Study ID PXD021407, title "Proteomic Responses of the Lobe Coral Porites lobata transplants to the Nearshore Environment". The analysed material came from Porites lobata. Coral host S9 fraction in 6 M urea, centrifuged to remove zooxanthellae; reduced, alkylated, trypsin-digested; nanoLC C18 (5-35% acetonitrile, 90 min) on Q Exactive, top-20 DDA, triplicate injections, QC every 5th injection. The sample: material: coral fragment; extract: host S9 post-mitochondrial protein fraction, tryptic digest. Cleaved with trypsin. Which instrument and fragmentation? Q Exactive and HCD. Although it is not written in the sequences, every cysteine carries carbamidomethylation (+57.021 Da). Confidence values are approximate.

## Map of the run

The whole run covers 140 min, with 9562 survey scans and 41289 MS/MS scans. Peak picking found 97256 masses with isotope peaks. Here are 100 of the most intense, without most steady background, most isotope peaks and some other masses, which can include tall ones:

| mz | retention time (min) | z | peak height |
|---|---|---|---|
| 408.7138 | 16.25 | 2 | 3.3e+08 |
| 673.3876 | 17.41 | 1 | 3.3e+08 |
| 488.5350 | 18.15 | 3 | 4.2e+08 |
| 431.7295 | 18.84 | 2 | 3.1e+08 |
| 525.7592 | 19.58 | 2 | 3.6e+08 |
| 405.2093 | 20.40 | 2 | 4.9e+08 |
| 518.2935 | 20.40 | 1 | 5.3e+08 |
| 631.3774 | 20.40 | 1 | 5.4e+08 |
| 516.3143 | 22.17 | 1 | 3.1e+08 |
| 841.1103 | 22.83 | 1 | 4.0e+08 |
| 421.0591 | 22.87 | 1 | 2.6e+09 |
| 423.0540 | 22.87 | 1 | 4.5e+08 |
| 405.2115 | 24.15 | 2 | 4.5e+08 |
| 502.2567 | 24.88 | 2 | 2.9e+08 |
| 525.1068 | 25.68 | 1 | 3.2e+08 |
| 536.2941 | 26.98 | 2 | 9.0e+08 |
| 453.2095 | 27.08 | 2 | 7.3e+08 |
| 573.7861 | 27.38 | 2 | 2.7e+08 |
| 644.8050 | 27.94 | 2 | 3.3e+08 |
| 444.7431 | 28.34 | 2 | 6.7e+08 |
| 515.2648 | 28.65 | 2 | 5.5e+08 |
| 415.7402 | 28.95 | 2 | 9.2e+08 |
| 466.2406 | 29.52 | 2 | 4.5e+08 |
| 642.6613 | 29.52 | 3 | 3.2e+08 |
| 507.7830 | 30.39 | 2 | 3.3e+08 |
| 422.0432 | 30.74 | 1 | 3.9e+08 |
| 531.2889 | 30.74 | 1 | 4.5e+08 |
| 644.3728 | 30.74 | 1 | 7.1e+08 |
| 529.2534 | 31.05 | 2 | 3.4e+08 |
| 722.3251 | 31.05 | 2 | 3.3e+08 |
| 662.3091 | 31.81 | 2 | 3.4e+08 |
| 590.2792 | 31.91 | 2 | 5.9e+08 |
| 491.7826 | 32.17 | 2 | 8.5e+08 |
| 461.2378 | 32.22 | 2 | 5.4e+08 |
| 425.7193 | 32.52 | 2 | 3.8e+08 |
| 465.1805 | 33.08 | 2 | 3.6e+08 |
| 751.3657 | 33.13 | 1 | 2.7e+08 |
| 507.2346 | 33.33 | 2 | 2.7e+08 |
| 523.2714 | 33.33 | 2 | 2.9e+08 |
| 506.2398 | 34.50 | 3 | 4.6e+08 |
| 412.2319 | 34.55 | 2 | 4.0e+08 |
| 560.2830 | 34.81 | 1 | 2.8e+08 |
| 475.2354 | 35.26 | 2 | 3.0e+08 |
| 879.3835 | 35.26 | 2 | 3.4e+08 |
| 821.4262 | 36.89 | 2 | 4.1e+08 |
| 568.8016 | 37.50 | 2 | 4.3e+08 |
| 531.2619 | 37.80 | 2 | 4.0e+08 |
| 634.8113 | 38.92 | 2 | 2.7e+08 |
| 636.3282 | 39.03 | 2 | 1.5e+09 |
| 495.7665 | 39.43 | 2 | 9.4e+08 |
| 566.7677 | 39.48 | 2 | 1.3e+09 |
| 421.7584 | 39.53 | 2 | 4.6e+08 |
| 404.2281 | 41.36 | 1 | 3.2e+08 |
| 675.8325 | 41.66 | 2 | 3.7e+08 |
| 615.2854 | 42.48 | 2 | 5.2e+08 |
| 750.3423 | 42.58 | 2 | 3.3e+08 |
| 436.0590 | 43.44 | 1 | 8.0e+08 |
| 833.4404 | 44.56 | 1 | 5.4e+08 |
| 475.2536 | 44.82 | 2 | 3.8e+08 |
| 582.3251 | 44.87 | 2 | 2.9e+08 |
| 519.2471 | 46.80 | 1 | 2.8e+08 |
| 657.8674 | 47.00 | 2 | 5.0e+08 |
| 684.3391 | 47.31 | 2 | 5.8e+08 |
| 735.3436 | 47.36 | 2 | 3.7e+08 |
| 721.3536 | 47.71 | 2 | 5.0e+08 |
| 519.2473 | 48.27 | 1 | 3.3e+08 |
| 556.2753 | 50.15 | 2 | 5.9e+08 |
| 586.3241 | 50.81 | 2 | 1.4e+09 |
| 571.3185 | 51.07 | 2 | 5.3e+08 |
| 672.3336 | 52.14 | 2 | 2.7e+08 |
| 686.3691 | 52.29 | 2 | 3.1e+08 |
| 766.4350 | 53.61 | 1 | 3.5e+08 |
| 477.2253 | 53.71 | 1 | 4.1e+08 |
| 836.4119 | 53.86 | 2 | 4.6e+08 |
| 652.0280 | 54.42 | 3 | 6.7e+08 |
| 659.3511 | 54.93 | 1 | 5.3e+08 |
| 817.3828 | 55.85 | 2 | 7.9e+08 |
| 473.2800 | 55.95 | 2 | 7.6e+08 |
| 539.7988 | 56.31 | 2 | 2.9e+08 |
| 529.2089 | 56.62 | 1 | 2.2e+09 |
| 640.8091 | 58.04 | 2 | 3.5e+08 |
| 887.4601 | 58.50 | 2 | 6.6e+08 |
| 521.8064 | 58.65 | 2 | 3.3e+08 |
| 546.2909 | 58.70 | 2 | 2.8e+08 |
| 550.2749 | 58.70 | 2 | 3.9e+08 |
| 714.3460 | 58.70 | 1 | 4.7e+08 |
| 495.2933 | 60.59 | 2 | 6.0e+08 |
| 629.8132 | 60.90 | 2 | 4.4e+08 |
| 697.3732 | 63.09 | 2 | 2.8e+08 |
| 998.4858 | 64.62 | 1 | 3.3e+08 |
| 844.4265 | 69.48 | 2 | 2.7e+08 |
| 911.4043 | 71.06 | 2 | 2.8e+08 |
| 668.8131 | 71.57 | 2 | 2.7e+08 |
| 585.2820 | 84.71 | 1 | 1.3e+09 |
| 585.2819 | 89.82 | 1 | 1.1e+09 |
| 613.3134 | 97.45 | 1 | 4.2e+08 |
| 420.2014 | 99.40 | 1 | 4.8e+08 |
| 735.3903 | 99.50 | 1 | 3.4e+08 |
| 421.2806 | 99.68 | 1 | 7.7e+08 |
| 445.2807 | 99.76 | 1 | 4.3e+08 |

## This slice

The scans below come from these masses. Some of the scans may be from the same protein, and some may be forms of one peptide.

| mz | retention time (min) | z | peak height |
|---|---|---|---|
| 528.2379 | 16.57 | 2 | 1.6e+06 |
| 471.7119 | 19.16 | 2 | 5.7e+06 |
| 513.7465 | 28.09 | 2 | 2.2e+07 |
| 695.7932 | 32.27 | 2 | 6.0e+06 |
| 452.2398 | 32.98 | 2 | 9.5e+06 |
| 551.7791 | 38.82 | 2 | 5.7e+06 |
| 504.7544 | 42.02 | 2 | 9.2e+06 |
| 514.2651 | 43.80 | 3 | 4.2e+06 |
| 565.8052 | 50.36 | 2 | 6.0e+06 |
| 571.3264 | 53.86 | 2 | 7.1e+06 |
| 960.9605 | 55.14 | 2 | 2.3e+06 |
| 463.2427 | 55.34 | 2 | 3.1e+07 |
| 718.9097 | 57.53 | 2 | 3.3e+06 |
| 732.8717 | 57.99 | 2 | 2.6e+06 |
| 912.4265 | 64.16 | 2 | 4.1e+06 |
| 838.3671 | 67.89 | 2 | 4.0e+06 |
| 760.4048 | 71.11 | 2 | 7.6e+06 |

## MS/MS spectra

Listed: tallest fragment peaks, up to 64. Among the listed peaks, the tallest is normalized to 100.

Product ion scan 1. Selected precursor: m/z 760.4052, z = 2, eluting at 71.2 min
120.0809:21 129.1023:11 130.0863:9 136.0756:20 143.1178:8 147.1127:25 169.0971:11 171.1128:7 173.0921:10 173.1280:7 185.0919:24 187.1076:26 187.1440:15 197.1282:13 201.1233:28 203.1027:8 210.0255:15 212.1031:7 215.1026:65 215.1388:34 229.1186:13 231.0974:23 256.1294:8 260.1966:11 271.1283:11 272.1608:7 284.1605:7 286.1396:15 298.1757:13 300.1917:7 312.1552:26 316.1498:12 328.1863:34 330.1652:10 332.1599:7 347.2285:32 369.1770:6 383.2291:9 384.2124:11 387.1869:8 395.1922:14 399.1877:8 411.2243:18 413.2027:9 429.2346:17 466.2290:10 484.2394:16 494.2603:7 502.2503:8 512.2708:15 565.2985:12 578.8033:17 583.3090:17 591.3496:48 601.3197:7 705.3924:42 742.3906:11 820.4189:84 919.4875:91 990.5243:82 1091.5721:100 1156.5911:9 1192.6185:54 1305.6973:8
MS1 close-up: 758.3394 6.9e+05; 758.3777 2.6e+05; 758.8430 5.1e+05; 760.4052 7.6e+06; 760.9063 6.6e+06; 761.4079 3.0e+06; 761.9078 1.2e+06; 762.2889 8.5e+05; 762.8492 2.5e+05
Proposed sequence: VDLTTAVDNPFSLK 99%
Protein: 3-hydroxyanthranilate 3,4-dioxygenase (PLOB_00029329, A0ABN8NUX0)
Fragment ions: 147.1127 y(1); 260.1966 y(2); 347.2285 y(3); 591.3496 y(5); 705.3924 y(6); 820.4189 y(7); 919.4875 y(8); 990.5243 y(9); 1091.5721 y(10); 1192.6185 y(11); 1305.6973 y(12); 215.1026 b(2); 328.1863 b(3); 429.2346 b(4); 601.3197 b(6); 129.1023 y(1)-H2O; 130.0863 y(1)-NH3; 411.2243 b(4)-H2O; 512.2708 b(5)-H2O; 583.3090 b(6)-H2O; 187.1076 a(2); 300.1917 a(3); 143.1178 internal-AV-CO; 171.1128 internal-AV; 173.0921 internal-TA; 173.1280 internal-SL-CO; 185.0919 internal-TT-H2O; 187.1440 internal-LT-CO; 197.1282 internal-LT-H2O; 201.1233 internal-SL; 203.1027 internal-TT; 212.1031 internal-NP; 215.1388 internal-LT; 229.1186 internal-DL; 272.1608 internal-TAV; 286.1396 internal-AVD; 312.1552 internal-DLT-H2O; 330.1652 internal-DLT; 332.1599 internal-PFS; 387.1869 internal-TAVD; 120.0809 immonium F

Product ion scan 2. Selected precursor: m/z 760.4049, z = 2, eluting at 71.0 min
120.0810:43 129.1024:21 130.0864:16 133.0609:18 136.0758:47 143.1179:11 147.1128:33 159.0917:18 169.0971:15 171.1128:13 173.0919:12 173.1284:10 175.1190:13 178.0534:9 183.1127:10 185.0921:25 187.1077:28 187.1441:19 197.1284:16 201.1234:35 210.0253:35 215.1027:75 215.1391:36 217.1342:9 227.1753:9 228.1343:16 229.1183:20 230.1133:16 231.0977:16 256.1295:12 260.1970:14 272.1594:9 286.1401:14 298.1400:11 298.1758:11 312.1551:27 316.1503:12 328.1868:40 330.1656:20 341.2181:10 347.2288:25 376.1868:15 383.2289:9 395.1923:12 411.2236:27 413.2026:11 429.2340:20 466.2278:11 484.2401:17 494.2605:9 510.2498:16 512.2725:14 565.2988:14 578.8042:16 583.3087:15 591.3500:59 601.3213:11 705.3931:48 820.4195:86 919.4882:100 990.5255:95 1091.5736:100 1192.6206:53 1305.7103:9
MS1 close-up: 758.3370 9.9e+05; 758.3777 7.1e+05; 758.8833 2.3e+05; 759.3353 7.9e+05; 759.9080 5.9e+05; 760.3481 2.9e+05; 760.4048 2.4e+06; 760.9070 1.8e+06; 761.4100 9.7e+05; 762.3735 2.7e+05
The same precursor as scan 1 and at about the same time. Shared peaks include scan 1's y(5), y(6), y(7), y(8), y(9), y(10), y(11) and y(12).
Proposed sequence: VDLTTAVDNPFSLK 99%
Protein: 3-hydroxyanthranilate 3,4-dioxygenase (PLOB_00029329, A0ABN8NUX0)
Fragment ions: 147.1128 y(1); 260.1970 y(2); 347.2288 y(3); 591.3500 y(5); 705.3931 y(6); 820.4195 y(7); 919.4882 y(8); 990.5255 y(9); 1091.5736 y(10); 1192.6206 y(11); 1305.7103 y(12); 215.1027 b(2); 328.1868 b(3); 429.2340 b(4); 601.3213 b(6); 129.1024 y(1)-H2O; 130.0864 y(1)-NH3; 411.2236 b(4)-H2O; 512.2725 b(5)-H2O; 583.3087 b(6)-H2O; 187.1077 a(2); 143.1179 internal-AV-CO; 171.1128 internal-AV; 173.0919 internal-TA; 173.1284 internal-SL-CO; 183.1127 internal-SL-H2O; 187.1441 internal-LT-CO; 197.1284 internal-LT-H2O; 201.1234 internal-SL; 215.1391 internal-LT; 229.1183 internal-DL; 272.1594 internal-TAV; 286.1401 internal-AVD; 312.1551 internal-DLT-H2O; 330.1656 internal-DLT; 120.0810 immonium F

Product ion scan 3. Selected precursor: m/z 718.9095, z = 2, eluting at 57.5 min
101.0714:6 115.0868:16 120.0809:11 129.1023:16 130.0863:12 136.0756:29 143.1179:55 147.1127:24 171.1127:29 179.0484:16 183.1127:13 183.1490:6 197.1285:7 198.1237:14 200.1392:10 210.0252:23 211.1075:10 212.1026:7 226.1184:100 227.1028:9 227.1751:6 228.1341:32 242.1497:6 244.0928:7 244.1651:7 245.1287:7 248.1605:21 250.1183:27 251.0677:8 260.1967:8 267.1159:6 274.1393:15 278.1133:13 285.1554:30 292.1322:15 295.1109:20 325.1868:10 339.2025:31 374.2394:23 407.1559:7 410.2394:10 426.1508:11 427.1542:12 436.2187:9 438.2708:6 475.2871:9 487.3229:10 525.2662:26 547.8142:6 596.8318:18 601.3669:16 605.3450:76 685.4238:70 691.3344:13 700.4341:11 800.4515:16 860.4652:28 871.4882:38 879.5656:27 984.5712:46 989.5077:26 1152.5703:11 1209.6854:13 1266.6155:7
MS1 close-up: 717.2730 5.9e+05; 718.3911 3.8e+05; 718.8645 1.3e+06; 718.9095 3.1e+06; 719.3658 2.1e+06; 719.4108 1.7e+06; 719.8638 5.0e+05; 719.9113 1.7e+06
Proposed sequence: LNPQLADPINITK 99%
Protein: 3-hydroxyanthranilate 3,4-dioxygenase (PLOB_00029329, A0ABN8NUX0)
Fragment ions: 147.1127 y(1); 248.1605 y(2); 475.2871 y(4); 685.4238 y(6); 800.4515 y(7); 871.4882 y(8); 984.5712 y(9); 1209.6854 y(11); 605.3450 y(11)++; 228.1341 b(2); 325.1868 b(3); 129.1023 y(1)-H2O; 130.0863 y(1)-NH3; 547.8142 y(10)-H2O++; 596.8318 y(11)-NH3++; 211.1075 b(2)-NH3; 436.2187 b(4)-NH3; 200.1392 a(2); 339.2025 internal-PQL; 410.2394 internal-PQLA; 438.2708 internal-PINI; 525.2662 internal-PQLAD; 101.0714 immonium Q
Apparently also in the isolation window: GINYECVNINLK (2+, m/z 718.87): 171.1127 b(2); 260.1967 y(2); 285.1554 b(3); 374.2394 y(3); 487.3229 y(4); 601.3669 y(5); 700.4341 y(6); 860.4652 y(7); 989.5077 y(8); 1152.5703 y(9); 1266.6155 y(10)

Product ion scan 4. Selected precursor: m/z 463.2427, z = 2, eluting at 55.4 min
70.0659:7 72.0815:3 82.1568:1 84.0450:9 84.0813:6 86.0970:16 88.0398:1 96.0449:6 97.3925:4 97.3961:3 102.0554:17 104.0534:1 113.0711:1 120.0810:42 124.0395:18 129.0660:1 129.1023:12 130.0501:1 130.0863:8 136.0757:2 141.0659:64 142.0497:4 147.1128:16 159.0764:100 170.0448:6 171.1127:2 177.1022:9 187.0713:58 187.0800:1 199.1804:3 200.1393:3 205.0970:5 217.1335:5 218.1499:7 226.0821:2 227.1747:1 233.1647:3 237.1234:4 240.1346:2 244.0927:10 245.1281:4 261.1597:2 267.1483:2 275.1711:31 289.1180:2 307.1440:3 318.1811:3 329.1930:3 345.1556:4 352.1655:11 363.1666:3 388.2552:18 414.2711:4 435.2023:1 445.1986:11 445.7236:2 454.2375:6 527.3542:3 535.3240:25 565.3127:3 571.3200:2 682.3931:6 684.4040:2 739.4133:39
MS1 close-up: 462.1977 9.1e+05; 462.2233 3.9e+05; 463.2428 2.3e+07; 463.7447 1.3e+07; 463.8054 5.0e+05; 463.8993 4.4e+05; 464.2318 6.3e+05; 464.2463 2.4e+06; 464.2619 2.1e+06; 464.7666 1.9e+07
Proposed sequence: ADGFFQLK 75%
Protein: Ubiquitin-like protease family profile domain-containing protein (PLOB_00041182, A0ABN8PEI3), if the peptide is right
Fragment ions: 147.1128 y(1); 388.2552 y(3); 535.3240 y(4); 682.3931 y(5); 739.4133 y(6); 187.0713 b(2); 244.0927 b(3); 129.1023 y(1)-H2O; 130.0863 y(1)-NH3; 226.0821 b(3)-H2O; 159.0764 a(2); 454.2375 parent-H2O++; 177.1022 internal-GF-CO; 205.0970 internal-GF; 352.1655 internal-GFF; 84.0450 immonium Q-NH3; 84.0813 immonium K-NH3; 86.0970 immonium L/I; 88.0398 immonium D; 120.0810 immonium F

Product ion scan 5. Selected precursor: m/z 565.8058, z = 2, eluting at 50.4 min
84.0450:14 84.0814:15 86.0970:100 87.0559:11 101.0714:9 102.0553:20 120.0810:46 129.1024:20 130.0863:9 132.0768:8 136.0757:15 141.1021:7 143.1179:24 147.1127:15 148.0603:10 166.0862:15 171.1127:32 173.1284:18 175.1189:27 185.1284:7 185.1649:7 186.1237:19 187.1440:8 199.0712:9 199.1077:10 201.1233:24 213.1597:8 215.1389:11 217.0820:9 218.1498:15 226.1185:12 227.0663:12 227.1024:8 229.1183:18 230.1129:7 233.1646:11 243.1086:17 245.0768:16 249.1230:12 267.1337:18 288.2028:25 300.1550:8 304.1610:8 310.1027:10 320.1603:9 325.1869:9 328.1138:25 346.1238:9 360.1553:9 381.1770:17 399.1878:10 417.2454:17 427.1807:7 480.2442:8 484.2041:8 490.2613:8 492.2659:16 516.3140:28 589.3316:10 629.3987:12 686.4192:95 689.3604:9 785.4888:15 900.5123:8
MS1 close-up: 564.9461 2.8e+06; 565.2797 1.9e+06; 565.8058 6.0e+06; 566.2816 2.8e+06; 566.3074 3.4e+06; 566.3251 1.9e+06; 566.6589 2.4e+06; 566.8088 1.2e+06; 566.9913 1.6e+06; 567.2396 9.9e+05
Proposed sequence: EDTVGLVIER 99%
Protein: 3-hydroxyanthranilate 3,4-dioxygenase (PLOB_00029329, A0ABN8NUX0)
Fragment ions: 175.1189 y(1); 304.1610 y(2); 417.2454 y(3); 516.3140 y(4); 629.3987 y(5); 686.4192 y(6); 785.4888 y(7); 245.0768 b(2); 346.1238 b(3); 227.0663 b(2)-H2O; 328.1138 b(3)-H2O; 427.1807 b(4)-H2O; 484.2041 b(5)-H2O; 102.0553 a(1); 217.0820 a(2); 84.0450 immonium E-H2O; 86.0970 immonium L/I

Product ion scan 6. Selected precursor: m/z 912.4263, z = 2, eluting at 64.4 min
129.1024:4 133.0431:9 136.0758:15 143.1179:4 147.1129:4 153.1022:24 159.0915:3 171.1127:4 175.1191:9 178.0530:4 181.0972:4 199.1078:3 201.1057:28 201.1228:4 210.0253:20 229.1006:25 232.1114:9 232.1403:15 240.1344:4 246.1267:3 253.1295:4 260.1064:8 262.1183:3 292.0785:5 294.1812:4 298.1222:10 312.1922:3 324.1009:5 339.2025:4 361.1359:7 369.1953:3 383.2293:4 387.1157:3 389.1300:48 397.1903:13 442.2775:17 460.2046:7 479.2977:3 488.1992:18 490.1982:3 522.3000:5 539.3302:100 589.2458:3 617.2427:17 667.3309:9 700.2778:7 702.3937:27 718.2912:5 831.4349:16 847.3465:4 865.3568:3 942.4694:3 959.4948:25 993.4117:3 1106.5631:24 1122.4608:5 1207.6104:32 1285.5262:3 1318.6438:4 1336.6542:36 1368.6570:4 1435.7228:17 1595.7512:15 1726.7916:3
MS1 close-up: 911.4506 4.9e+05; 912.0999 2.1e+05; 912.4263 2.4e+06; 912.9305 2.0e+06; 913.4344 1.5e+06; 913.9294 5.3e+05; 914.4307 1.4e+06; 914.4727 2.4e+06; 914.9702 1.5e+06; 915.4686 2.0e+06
Proposed sequence: no confident match

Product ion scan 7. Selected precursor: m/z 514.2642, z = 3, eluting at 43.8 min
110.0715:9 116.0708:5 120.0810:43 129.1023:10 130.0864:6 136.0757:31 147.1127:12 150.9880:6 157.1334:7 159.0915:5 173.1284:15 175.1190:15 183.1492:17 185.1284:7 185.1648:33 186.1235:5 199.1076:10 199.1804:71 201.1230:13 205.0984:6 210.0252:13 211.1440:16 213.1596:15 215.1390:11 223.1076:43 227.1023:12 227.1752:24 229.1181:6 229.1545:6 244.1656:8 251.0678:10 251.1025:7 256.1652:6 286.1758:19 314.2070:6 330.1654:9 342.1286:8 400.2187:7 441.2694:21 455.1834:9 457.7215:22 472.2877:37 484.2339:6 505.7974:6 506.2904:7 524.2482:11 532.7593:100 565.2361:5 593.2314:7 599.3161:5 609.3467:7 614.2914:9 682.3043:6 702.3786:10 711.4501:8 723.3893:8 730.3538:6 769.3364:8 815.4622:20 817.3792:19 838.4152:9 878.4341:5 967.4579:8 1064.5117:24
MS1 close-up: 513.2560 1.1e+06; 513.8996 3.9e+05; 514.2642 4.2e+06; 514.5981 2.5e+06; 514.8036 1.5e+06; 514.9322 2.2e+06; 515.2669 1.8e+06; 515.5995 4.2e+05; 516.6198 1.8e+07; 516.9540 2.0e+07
Proposed sequence: LLSYPEDNHPLSR 99%
Protein: acylaminoacyl-peptidase (PLOB_00006809, A0ABN8QJB4)
Fragment ions: 175.1190 y(1); 472.2877 y(4); 609.3467 y(5); 723.3893 y(6); 838.4152 y(7); 967.4579 y(8); 484.2339 y(8)++; 1064.5117 y(9); 532.7593 y(9)++; 614.2914 y(10)++; 227.1752 b(2); 314.2070 b(3); 524.2482 y(9)-NH3++; 199.1804 a(2); 173.1284 internal-LS-CO; 183.1492 internal-PL-CO; 199.1076 internal-PE-CO; 201.1230 internal-LS; 211.1440 internal-PL; 223.1076 internal-SY-CO; 227.1023 internal-PE; 251.1025 internal-SY; 342.1286 internal-PED; 593.2314 internal-PEDNH; 110.0715 immonium H; 136.0757 immonium Y

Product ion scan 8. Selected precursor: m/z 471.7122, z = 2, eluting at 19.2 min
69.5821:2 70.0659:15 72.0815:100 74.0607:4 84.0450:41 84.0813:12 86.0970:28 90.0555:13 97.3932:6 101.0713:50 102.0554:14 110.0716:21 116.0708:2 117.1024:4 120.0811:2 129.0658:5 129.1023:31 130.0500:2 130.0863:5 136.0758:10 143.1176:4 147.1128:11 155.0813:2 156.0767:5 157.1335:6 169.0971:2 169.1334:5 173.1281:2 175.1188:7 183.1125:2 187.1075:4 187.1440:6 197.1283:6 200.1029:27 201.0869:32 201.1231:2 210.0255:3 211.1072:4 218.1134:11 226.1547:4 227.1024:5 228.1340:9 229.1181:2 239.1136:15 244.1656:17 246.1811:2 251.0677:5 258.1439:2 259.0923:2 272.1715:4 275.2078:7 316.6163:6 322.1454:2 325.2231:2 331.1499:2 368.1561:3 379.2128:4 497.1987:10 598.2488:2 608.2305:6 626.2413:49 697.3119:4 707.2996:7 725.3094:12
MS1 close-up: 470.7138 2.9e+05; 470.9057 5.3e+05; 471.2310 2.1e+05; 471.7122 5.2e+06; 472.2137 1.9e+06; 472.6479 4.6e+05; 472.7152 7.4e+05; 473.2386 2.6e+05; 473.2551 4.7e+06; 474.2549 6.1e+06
Proposed sequence: HTEEEVQA 99%
Protein: KOW domain-containing protein (PLOB_00025520, A0ABN8NR01)
Fragment ions: 90.0555 y(1); 218.1134 y(2); 239.1136 b(2); 368.1561 b(3); 497.1987 b(4); 626.2413 b(5); 725.3094 b(6); 200.1029 y(2)-H2O; 201.0869 y(2)-NH3; 608.2305 b(5)-H2O; 707.2996 b(6)-H2O; 598.2488 a(5); 697.3119 a(6); 201.1231 internal-EV-CO; 211.1072 internal-EV-H2O; 228.1340 internal-VQ; 229.1181 internal-EV; 259.0923 internal-EE; 72.0815 immonium V; 74.0607 immonium T; 84.0450 immonium E-H2O; 101.0713 immonium Q; 102.0554 immonium E; 110.0716 immonium H

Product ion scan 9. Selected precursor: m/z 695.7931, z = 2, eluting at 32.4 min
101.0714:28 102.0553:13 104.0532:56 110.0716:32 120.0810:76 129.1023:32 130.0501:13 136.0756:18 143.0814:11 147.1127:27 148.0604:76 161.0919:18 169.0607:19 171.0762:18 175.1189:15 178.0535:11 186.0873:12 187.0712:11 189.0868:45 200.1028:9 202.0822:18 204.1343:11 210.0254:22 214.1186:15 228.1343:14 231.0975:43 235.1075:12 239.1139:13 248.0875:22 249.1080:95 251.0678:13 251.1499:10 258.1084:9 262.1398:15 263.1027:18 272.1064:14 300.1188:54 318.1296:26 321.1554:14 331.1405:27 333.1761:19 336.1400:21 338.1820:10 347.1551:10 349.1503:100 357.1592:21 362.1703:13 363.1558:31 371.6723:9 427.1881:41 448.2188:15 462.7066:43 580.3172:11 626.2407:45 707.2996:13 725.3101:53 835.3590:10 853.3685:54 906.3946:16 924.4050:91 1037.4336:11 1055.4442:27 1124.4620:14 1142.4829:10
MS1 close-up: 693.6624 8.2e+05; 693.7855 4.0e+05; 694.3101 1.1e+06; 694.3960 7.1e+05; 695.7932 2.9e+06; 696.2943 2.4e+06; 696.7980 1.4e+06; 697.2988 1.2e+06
Compared with scan 8, this peptide measures about 448.16 Da heavier. The peaks in common include that scan's b(2), b(5) and b(6).
Proposed sequence: HTEEEVQAMSTE 99%
Protein: KOW domain-containing protein (PLOB_00025520, A0ABN8NR01)
Fragment ions: 148.0604 y(1); 249.1080 y(2); 336.1400 y(3); 239.1139 b(2); 626.2407 b(5); 725.3101 b(6); 363.1558 b(6)++; 853.3685 b(7); 427.1881 b(7)++; 924.4050 b(8); 462.7066 b(8)++; 1055.4442 b(9); 1142.4829 b(10); 130.0501 y(1)-H2O; 231.0975 y(2)-H2O; 318.1296 y(3)-H2O; 707.2996 b(6)-H2O; 835.3590 b(7)-H2O; 906.3946 b(8)-H2O; 1037.4336 b(9)-H2O; 1124.4620 b(10)-H2O; 161.0919 internal-ST-CO; 171.0762 internal-ST-H2O; 189.0868 internal-ST; 200.1028 internal-QA; 228.1343 internal-VQ; 331.1405 internal-QAM; 101.0714 immonium Q; 102.0553 immonium E; 104.0532 immonium M; 110.0716 immonium H

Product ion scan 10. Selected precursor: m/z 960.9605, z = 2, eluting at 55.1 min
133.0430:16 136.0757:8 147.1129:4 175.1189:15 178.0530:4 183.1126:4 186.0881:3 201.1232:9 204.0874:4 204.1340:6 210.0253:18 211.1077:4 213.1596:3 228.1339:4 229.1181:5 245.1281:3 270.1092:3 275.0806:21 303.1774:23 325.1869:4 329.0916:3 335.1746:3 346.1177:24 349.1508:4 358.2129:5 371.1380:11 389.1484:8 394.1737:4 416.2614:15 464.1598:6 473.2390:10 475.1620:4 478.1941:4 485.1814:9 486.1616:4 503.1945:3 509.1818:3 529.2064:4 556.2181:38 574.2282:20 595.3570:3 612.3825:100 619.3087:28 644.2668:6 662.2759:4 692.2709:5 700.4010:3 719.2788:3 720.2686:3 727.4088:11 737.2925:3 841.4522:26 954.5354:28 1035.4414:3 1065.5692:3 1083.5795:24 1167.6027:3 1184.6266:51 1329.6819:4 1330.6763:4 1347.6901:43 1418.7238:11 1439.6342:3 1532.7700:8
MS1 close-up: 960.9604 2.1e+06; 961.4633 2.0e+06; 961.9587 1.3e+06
Proposed sequence: EVCNAYTELNDPVIQR 99%
Protein: Lysine--tRNA ligase (PLOB_00034385, A0ABN8P1U2)
Fragment ions: 175.1189 y(1); 303.1774 y(2); 416.2614 y(3); 612.3825 y(5); 727.4088 y(6); 841.4522 y(7); 954.5354 y(8); 1083.5795 y(9); 1184.6266 y(10); 1347.6901 y(11); 1418.7238 y(12); 1532.7700 y(13); 229.1181 b(2); 389.1484 b(3); 503.1945 b(4); 574.2282 b(5); 737.2925 b(6); 595.3570 y(5)-NH3; 1065.5692 y(9)-H2O; 1167.6027 y(10)-NH3; 1329.6819 y(11)-H2O; 211.1077 b(2)-H2O; 371.1380 b(3)-H2O; 485.1814 b(4)-H2O; 486.1616 b(4)-NH3; 556.2181 b(5)-H2O; 719.2788 b(6)-H2O; 720.2686 b(6)-NH3; 201.1232 a(2); 186.0881 internal-NA; 213.1596 internal-VI; 228.1339 internal-LN; 275.0806 internal-CN; 346.1177 internal-CNA; 349.1508 internal-NAY; 509.1818 internal-CNAY; 133.0430 immonium C(cam); 136.0757 immonium Y; 1330.6763 y(11)-H2O isotope

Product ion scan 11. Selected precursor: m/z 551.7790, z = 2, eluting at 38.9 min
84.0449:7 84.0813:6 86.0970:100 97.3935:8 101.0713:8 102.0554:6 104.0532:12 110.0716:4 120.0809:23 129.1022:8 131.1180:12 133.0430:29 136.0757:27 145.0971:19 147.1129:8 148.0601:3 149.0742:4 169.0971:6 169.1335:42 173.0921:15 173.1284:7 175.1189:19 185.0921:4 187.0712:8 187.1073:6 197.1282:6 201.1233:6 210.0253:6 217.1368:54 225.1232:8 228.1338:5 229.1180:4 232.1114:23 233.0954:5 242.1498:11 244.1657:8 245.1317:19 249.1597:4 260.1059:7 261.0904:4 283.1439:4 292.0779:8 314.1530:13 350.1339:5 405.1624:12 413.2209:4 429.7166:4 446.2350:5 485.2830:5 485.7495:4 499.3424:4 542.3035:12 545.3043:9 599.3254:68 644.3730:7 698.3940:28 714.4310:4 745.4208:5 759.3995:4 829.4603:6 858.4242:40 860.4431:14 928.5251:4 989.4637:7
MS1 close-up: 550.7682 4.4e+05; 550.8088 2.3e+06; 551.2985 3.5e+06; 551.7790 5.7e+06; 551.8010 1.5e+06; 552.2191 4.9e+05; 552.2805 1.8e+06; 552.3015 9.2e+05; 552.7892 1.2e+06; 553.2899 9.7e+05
Proposed sequence: IMCVGGPNVR 99%
Protein: 3-hydroxyanthranilate 3,4-dioxygenase (PLOB_00029329, A0ABN8NUX0)
Fragment ions: 175.1189 y(1); 485.2830 y(4); 542.3035 y(5); 599.3254 y(6); 698.3940 y(7); 858.4242 y(8); 429.7166 y(8)++; 989.4637 y(9); 245.1317 b(2); 405.1624 b(3); 217.1368 a(2); 232.1114 internal-CV-CO; 260.1059 internal-CV; 292.0779 internal-MC; 86.0970 immonium L/I; 104.0532 immonium M; 133.0430 immonium C(cam)
Apparently also in the isolation window: LQTDVQELR (2+, m/z 551.30): 242.1498 b(2); 545.3043 y(4); 644.3730 y(5); 759.3995 y(6); 860.4431 y(7)

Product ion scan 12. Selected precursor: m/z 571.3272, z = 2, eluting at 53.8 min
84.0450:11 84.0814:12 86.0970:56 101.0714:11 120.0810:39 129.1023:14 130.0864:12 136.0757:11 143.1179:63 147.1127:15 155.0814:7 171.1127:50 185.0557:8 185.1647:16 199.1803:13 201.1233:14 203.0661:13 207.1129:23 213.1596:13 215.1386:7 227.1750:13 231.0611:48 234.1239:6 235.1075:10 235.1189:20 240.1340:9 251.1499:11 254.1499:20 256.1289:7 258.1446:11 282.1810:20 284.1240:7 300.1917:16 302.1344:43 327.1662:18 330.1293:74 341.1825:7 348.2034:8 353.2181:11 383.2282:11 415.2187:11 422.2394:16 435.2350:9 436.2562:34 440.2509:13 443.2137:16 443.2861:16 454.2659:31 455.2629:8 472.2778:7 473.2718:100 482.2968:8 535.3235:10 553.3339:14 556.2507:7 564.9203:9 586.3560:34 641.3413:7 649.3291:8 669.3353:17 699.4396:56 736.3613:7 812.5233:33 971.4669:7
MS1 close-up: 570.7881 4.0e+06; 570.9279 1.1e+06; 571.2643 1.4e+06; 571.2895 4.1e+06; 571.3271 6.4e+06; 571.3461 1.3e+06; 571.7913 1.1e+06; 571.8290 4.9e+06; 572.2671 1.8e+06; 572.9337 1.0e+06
Proposed sequence: DDVIIIPSAAK 99%
Protein: 3-hydroxyanthranilate 3,4-dioxygenase (PLOB_00029329, A0ABN8NUX0)
Fragment ions: 147.1127 y(1); 473.2718 y(5); 586.3560 y(6); 699.4396 y(7); 812.5233 y(8); 231.0611 b(2); 330.1293 b(3); 443.2137 b(4); 129.1023 y(1)-H2O; 130.0864 y(1)-NH3; 201.1233 y(2)-NH3; 455.2629 y(5)-H2O; 203.0661 a(2); 302.1344 a(3); 415.2187 a(4); 185.1647 internal-VI-CO; 199.1803 internal-II-CO; 213.1596 internal-VI; 227.1750 internal-II; 256.1289 internal-PSA; 327.1662 internal-PSAA; 84.0814 immonium K-NH3; 86.0970 immonium L/I

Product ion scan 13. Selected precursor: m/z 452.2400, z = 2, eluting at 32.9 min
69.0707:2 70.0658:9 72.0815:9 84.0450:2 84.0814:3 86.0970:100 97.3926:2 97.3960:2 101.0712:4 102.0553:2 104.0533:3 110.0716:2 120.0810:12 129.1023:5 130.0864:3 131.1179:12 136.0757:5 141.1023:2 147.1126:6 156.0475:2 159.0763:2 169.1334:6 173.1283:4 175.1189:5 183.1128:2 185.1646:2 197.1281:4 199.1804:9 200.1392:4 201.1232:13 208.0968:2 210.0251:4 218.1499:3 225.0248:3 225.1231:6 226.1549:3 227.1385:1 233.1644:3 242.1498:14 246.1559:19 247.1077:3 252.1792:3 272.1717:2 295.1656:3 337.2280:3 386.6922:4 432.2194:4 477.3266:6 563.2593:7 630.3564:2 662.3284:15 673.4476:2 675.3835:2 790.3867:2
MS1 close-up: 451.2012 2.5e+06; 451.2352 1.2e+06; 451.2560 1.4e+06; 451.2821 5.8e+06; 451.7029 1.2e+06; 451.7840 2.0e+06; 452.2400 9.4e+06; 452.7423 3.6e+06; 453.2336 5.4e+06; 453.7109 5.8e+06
Proposed sequence: IQVMADAR 99%
Protein: Lysine--tRNA ligase (PLOB_00034385, A0ABN8P1U2)
Fragment ions: 175.1189 y(1); 246.1559 y(2); 432.2194 y(4); 563.2593 y(5); 662.3284 y(6); 790.3867 y(7); 242.1498 b(2); 386.6922 y(7)-H2O++; 225.1231 b(2)-NH3; 72.0815 immonium V; 84.0450 immonium Q-NH3; 86.0970 immonium L/I; 101.0712 immonium Q; 104.0533 immonium M

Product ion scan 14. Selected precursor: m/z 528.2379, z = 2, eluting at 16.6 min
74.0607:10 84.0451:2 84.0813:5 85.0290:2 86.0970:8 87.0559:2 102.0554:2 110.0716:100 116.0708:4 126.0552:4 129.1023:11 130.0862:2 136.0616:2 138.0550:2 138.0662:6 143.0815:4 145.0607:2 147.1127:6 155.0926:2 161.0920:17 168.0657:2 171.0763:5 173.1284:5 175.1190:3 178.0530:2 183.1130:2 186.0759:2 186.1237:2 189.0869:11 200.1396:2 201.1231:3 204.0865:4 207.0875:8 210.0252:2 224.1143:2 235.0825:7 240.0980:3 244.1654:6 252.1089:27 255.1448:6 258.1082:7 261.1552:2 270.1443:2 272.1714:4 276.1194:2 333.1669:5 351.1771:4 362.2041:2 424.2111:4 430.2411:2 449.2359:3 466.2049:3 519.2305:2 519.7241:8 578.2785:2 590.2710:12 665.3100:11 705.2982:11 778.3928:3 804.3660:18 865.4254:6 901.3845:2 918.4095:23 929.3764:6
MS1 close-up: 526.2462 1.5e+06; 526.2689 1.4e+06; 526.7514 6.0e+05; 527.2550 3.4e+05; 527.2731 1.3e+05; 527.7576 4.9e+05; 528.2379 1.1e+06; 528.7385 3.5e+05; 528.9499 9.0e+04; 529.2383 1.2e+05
Proposed sequence: HNVDCSAPR 99%
Protein: Lysine--tRNA ligase (PLOB_00034385, A0ABN8P1U2)
Fragment ions: 175.1190 y(1); 272.1714 y(2); 430.2411 y(4); 590.2710 y(5); 705.2982 y(6); 804.3660 y(7); 918.4095 y(8); 252.1089 b(2); 351.1771 b(3); 466.2049 b(4); 255.1448 y(2)-NH3; 901.3845 y(8)-NH3; 235.0825 b(2)-NH3; 333.1669 b(3)-H2O; 224.1143 a(2); 519.2305 parent-H2O++; 519.7241 parent-NH3++; 87.0559 immonium N; 110.0716 immonium H

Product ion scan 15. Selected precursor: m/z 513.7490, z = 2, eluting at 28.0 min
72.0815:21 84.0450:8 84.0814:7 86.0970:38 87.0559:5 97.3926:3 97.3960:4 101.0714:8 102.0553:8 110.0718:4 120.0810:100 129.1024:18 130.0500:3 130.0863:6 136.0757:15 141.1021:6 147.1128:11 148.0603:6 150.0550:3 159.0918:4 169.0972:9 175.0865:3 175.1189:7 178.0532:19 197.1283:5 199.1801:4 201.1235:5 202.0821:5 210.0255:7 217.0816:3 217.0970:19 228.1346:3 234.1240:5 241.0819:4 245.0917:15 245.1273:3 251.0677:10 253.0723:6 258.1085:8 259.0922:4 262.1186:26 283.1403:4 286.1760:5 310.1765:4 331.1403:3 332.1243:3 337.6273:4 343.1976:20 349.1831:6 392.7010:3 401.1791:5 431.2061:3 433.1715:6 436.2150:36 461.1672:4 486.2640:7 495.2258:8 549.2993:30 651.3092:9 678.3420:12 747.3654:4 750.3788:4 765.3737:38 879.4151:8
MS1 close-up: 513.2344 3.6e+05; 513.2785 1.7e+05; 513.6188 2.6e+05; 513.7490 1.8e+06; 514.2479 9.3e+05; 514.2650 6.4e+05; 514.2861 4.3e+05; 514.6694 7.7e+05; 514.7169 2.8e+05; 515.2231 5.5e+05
Proposed sequence: FNSEISSSR 99%
Protein: KOW domain-containing protein (PLOB_00025520, A0ABN8NR01)
Fragment ions: 175.1189 y(1); 349.1831 y(3); 436.2150 y(4); 549.2993 y(5); 678.3420 y(6); 765.3737 y(7); 879.4151 y(8); 262.1186 b(2); 245.1273 y(2)-NH3; 747.3654 y(7)-H2O; 431.2061 y(8)-H2O++; 245.0917 b(2)-NH3; 331.1403 b(3)-H2O; 332.1243 b(3)-NH3; 461.1672 b(4)-NH3; 234.1240 a(2); 201.1235 internal-IS; 202.0821 internal-NS; 217.0816 internal-SE; 84.0450 immonium E-H2O; 86.0970 immonium L/I; 87.0559 immonium N; 102.0553 immonium E; 120.0810 immonium F

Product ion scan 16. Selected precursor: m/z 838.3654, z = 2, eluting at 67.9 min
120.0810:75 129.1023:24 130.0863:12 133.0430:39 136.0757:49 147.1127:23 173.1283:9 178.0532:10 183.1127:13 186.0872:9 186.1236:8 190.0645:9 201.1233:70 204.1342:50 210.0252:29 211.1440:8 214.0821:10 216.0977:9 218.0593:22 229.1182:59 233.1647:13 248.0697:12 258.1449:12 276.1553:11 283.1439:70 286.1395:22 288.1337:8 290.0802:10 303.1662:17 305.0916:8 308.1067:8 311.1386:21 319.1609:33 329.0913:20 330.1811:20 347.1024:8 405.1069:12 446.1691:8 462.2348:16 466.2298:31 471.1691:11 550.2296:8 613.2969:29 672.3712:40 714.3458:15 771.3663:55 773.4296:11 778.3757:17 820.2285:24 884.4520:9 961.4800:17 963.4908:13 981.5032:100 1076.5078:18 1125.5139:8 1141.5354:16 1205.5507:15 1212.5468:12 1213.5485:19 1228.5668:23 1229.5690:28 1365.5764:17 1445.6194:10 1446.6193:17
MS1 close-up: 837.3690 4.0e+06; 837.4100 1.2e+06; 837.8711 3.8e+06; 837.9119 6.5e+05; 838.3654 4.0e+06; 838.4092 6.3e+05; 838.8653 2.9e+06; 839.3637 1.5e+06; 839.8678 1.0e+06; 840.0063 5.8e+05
Proposed sequence: YFCEDGMTPLWEK 90%
Protein: 3-hydroxyanthranilate 3,4-dioxygenase (PLOB_00029329, A0ABN8NUX0)
Fragment ions: 147.1127 y(1); 276.1553 y(2); 462.2348 y(3); 672.3712 y(5); 961.4800 y(8); 1076.5078 y(9); 1205.5507 y(10); 1365.5764 y(11); 311.1386 b(2); 471.1691 b(3); 129.1023 y(1)-H2O; 130.0863 y(1)-NH3; 258.1449 y(2)-H2O; 283.1439 a(2); 405.1069 internal-CED; 120.0810 immonium F; 133.0430 immonium C(cam); 136.0757 immonium Y

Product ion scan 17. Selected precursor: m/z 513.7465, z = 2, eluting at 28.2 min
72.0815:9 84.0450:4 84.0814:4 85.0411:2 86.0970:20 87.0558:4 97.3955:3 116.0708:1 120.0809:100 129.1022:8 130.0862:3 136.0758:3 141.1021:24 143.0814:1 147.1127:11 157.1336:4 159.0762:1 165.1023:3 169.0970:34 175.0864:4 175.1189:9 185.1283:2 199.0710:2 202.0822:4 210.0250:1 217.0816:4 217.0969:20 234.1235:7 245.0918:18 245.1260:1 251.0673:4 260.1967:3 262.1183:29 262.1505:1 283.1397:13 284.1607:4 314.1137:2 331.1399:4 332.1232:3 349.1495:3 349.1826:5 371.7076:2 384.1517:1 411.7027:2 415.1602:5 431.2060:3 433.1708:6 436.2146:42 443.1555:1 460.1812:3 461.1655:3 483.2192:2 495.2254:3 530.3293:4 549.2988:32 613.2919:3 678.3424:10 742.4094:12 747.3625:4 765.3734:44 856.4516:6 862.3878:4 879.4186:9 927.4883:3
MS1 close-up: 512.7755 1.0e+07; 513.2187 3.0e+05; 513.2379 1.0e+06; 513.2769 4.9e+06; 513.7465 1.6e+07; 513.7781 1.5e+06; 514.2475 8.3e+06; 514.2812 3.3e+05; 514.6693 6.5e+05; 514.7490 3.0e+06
Same precursor as scan 15 and at about the same time. Shared peaks include scan 15's b(2), y(1), y(3), y(4), y(5), y(6), y(7) and y(8).
Proposed sequence: FNSEISSSR 99%
Protein: KOW domain-containing protein (PLOB_00025520, A0ABN8NR01)
Fragment ions: 175.1189 y(1); 262.1505 y(2); 349.1826 y(3); 436.2146 y(4); 549.2988 y(5); 678.3424 y(6); 765.3734 y(7); 879.4186 y(8); 262.1183 b(2); 349.1495 b(3); 245.1260 y(2)-NH3; 747.3625 y(7)-H2O; 862.3878 y(8)-NH3; 431.2060 y(8)-H2O++; 245.0918 b(2)-NH3; 331.1399 b(3)-H2O; 332.1232 b(3)-NH3; 460.1812 b(4)-H2O; 461.1655 b(4)-NH3; 234.1235 a(2); 199.0710 internal-SE-H2O; 202.0822 internal-NS; 217.0816 internal-SE; 84.0450 immonium E-H2O; 86.0970 immonium L/I; 87.0558 immonium N; 120.0809 immonium F

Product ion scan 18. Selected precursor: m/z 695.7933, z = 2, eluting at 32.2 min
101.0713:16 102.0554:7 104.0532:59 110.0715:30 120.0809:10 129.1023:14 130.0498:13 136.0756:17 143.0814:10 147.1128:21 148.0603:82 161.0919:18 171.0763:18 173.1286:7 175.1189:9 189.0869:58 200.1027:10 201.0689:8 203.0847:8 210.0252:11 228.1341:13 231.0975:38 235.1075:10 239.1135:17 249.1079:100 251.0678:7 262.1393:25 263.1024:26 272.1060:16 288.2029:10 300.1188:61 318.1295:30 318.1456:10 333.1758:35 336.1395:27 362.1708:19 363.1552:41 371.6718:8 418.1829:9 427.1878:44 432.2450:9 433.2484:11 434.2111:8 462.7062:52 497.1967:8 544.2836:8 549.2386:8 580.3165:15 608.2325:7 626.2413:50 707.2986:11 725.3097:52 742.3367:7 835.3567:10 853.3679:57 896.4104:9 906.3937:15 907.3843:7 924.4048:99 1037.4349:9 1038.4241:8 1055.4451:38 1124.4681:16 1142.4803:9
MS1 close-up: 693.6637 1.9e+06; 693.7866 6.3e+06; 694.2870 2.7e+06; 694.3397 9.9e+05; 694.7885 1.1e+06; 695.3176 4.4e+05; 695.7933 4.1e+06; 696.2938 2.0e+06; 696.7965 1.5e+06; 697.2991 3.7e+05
The same precursor as scan 9 and at about the same time. Shared peaks include scan 9's b(7)++, b(8), b(8)++, b(9), b(10), y(1), y(2) and y(3).
Proposed sequence: HTEEEVQAMSTE 99%
Protein: KOW domain-containing protein (PLOB_00025520, A0ABN8NR01)
Fragment ions: 148.0603 y(1); 249.1079 y(2); 336.1395 y(3); 239.1135 b(2); 497.1967 b(4); 626.2413 b(5); 725.3097 b(6); 363.1552 b(6)++; 853.3679 b(7); 427.1878 b(7)++; 924.4048 b(8); 462.7062 b(8)++; 1055.4451 b(9); 1142.4803 b(10); 130.0498 y(1)-H2O; 231.0975 y(2)-H2O; 318.1295 y(3)-H2O; 608.2325 b(5)-H2O; 707.2986 b(6)-H2O; 835.3567 b(7)-H2O; 418.1829 b(7)-H2O++; 906.3937 b(8)-H2O; 907.3843 b(8)-NH3; 1037.4349 b(9)-H2O; 1038.4241 b(9)-NH3; 1124.4681 b(10)-H2O; 896.4104 a(8); 161.0919 internal-ST-CO; 171.0763 internal-ST-H2O; 189.0869 internal-ST; 200.1027 internal-QA; 203.0847 internal-AM; 228.1341 internal-VQ; 101.0713 immonium Q; 102.0554 immonium E; 104.0532 immonium M; 110.0715 immonium H

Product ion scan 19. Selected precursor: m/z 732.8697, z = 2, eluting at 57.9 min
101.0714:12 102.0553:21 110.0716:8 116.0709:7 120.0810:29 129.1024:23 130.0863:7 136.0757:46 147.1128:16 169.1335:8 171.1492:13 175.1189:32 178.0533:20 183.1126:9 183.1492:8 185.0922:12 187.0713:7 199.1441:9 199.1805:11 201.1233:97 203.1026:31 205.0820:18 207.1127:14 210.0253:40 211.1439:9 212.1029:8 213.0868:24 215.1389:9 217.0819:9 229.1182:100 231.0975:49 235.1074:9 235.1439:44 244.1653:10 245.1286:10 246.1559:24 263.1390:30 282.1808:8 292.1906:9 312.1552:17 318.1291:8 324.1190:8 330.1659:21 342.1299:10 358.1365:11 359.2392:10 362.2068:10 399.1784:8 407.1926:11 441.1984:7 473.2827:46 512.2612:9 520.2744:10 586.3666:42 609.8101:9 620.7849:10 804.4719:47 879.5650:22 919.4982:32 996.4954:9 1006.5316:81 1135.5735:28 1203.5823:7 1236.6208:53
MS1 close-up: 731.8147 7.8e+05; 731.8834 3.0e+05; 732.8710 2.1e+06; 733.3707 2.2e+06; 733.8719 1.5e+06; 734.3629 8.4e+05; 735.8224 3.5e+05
Proposed sequence: VETESDAFINIAR 99%
Protein: acylaminoacyl-peptidase (PLOB_00006809, A0ABN8QJB4)
Fragment ions: 175.1189 y(1); 246.1559 y(2); 359.2392 y(3); 473.2827 y(4); 586.3666 y(5); 804.4719 y(7); 919.4982 y(8); 1006.5316 y(9); 1135.5735 y(10); 1236.6208 y(11); 229.1182 b(2); 330.1659 b(3); 609.8101 y(11)-H2O++; 312.1552 b(3)-H2O; 441.1984 b(4)-H2O; 201.1233 a(2); 187.0713 internal-DA; 203.1026 internal-ET-CO; 213.0868 internal-ET-H2O; 217.0819 internal-ES; 231.0975 internal-ET; 318.1291 internal-TES; 102.0553 immonium E; 120.0810 immonium F

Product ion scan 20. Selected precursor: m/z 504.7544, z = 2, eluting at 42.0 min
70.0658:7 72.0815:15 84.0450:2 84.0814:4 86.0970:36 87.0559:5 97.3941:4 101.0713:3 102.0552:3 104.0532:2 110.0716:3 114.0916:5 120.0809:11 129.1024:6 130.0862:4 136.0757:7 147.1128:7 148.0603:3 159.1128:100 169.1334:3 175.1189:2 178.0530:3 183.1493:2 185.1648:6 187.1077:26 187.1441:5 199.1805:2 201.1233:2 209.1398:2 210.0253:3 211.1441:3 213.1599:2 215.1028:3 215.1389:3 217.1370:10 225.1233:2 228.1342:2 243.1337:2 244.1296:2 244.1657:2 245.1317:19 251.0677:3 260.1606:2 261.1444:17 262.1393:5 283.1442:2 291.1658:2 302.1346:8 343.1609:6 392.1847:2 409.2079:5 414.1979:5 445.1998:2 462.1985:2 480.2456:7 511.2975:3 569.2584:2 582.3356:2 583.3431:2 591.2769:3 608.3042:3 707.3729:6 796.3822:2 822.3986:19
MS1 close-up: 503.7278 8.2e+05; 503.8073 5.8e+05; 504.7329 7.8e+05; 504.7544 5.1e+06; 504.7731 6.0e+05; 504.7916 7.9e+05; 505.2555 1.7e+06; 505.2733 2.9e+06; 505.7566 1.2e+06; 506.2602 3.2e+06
Proposed sequence: SVDVQAFDK 99%
Protein: acylaminoacyl-peptidase (PLOB_00006809, A0ABN8QJB4)
Fragment ions: 147.1128 y(1); 262.1393 y(2); 409.2079 y(3); 480.2456 y(4); 608.3042 y(5); 707.3729 y(6); 822.3986 y(7); 187.1077 b(2); 302.1346 b(3); 129.1024 y(1)-H2O; 130.0862 y(1)-NH3; 244.1296 y(2)-H2O; 392.1847 y(3)-NH3; 591.2769 y(5)-NH3; 159.1128 a(2); 215.1028 internal-VD; 228.1342 internal-VQ; 343.1609 internal-DVQ; 414.1979 internal-DVQA; 462.1985 internal-QAFD; 72.0815 immonium V; 84.0450 immonium Q-NH3; 84.0814 immonium K-NH3; 101.0713 immonium Q; 120.0809 immonium F

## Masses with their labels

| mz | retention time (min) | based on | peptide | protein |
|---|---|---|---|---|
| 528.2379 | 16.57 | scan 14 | HNVDCSAPR | Lysine--tRNA ligase (A0ABN8P1U2) |
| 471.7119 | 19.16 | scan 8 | HTEEEVQA | KOW domain-containing protein (A0ABN8NR01) |
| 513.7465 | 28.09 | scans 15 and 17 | FNSEISSSR | KOW domain-containing protein (A0ABN8NR01) |
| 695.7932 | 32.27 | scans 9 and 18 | HTEEEVQAMSTE | KOW domain-containing protein (A0ABN8NR01) |
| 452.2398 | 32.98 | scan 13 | IQVMADAR | Lysine--tRNA ligase (A0ABN8P1U2) |
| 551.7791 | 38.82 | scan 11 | IMCVGGPNVR | 3-hydroxyanthranilate 3,4-dioxygenase (A0ABN8NUX0) |
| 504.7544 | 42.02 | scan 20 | SVDVQAFDK | acylaminoacyl-peptidase (A0ABN8QJB4) |
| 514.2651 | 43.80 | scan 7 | LLSYPEDNHPLSR | acylaminoacyl-peptidase (A0ABN8QJB4) |
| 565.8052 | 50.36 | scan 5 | EDTVGLVIER | 3-hydroxyanthranilate 3,4-dioxygenase (A0ABN8NUX0) |
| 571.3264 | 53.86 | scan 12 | DDVIIIPSAAK | 3-hydroxyanthranilate 3,4-dioxygenase (A0ABN8NUX0) |
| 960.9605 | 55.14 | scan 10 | EVCNAYTELNDPVIQR | Lysine--tRNA ligase (A0ABN8P1U2) |
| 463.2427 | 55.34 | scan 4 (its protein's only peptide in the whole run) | ADGFFQLK (uncertain) | Ubiquitin-like protease family profile domain-containing protein (A0ABN8PEI3), if the peptide is right (rests on one peptide) |
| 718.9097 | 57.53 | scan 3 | LNPQLADPINITK | 3-hydroxyanthranilate 3,4-dioxygenase (A0ABN8NUX0) |
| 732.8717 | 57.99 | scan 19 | VETESDAFINIAR | acylaminoacyl-peptidase (A0ABN8QJB4) |
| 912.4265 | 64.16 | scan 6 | not assigned | - |
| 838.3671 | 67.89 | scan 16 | YFCEDGMTPLWEK | 3-hydroxyanthranilate 3,4-dioxygenase (A0ABN8NUX0) |
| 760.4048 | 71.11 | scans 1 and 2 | VDLTTAVDNPFSLK | 3-hydroxyanthranilate 3,4-dioxygenase (A0ABN8NUX0) |

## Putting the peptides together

- Scans 1, 2, 3, 5, 11, 12 and 16: 6 peptides of 3-hydroxyanthranilate 3,4-dioxygenase (PLOB_00029329, A0ABN8NUX0). These scans cover residues 17-29, 55-64, 118-127, 139-151, 193-206 and 270-280 of its 302 residues.
- Scans 7, 19 and 20: 3 peptides of acylaminoacyl-peptidase (PLOB_00006809, A0ABN8QJB4). These scans cover residues 149-157 and 772-797 of its 805 residues.
- Scans 8, 9, 15, 17 and 18: 3 peptides of KOW domain-containing protein (PLOB_00025520, A0ABN8NR01). These scans cover residues 51-59 and 181-192 of its 192 residues.
- Scans 10, 13 and 14: 3 peptides of Lysine--tRNA ligase (PLOB_00034385, A0ABN8P1U2). These scans cover residues 176-183, 454-462 and 518-533 of its 621 residues.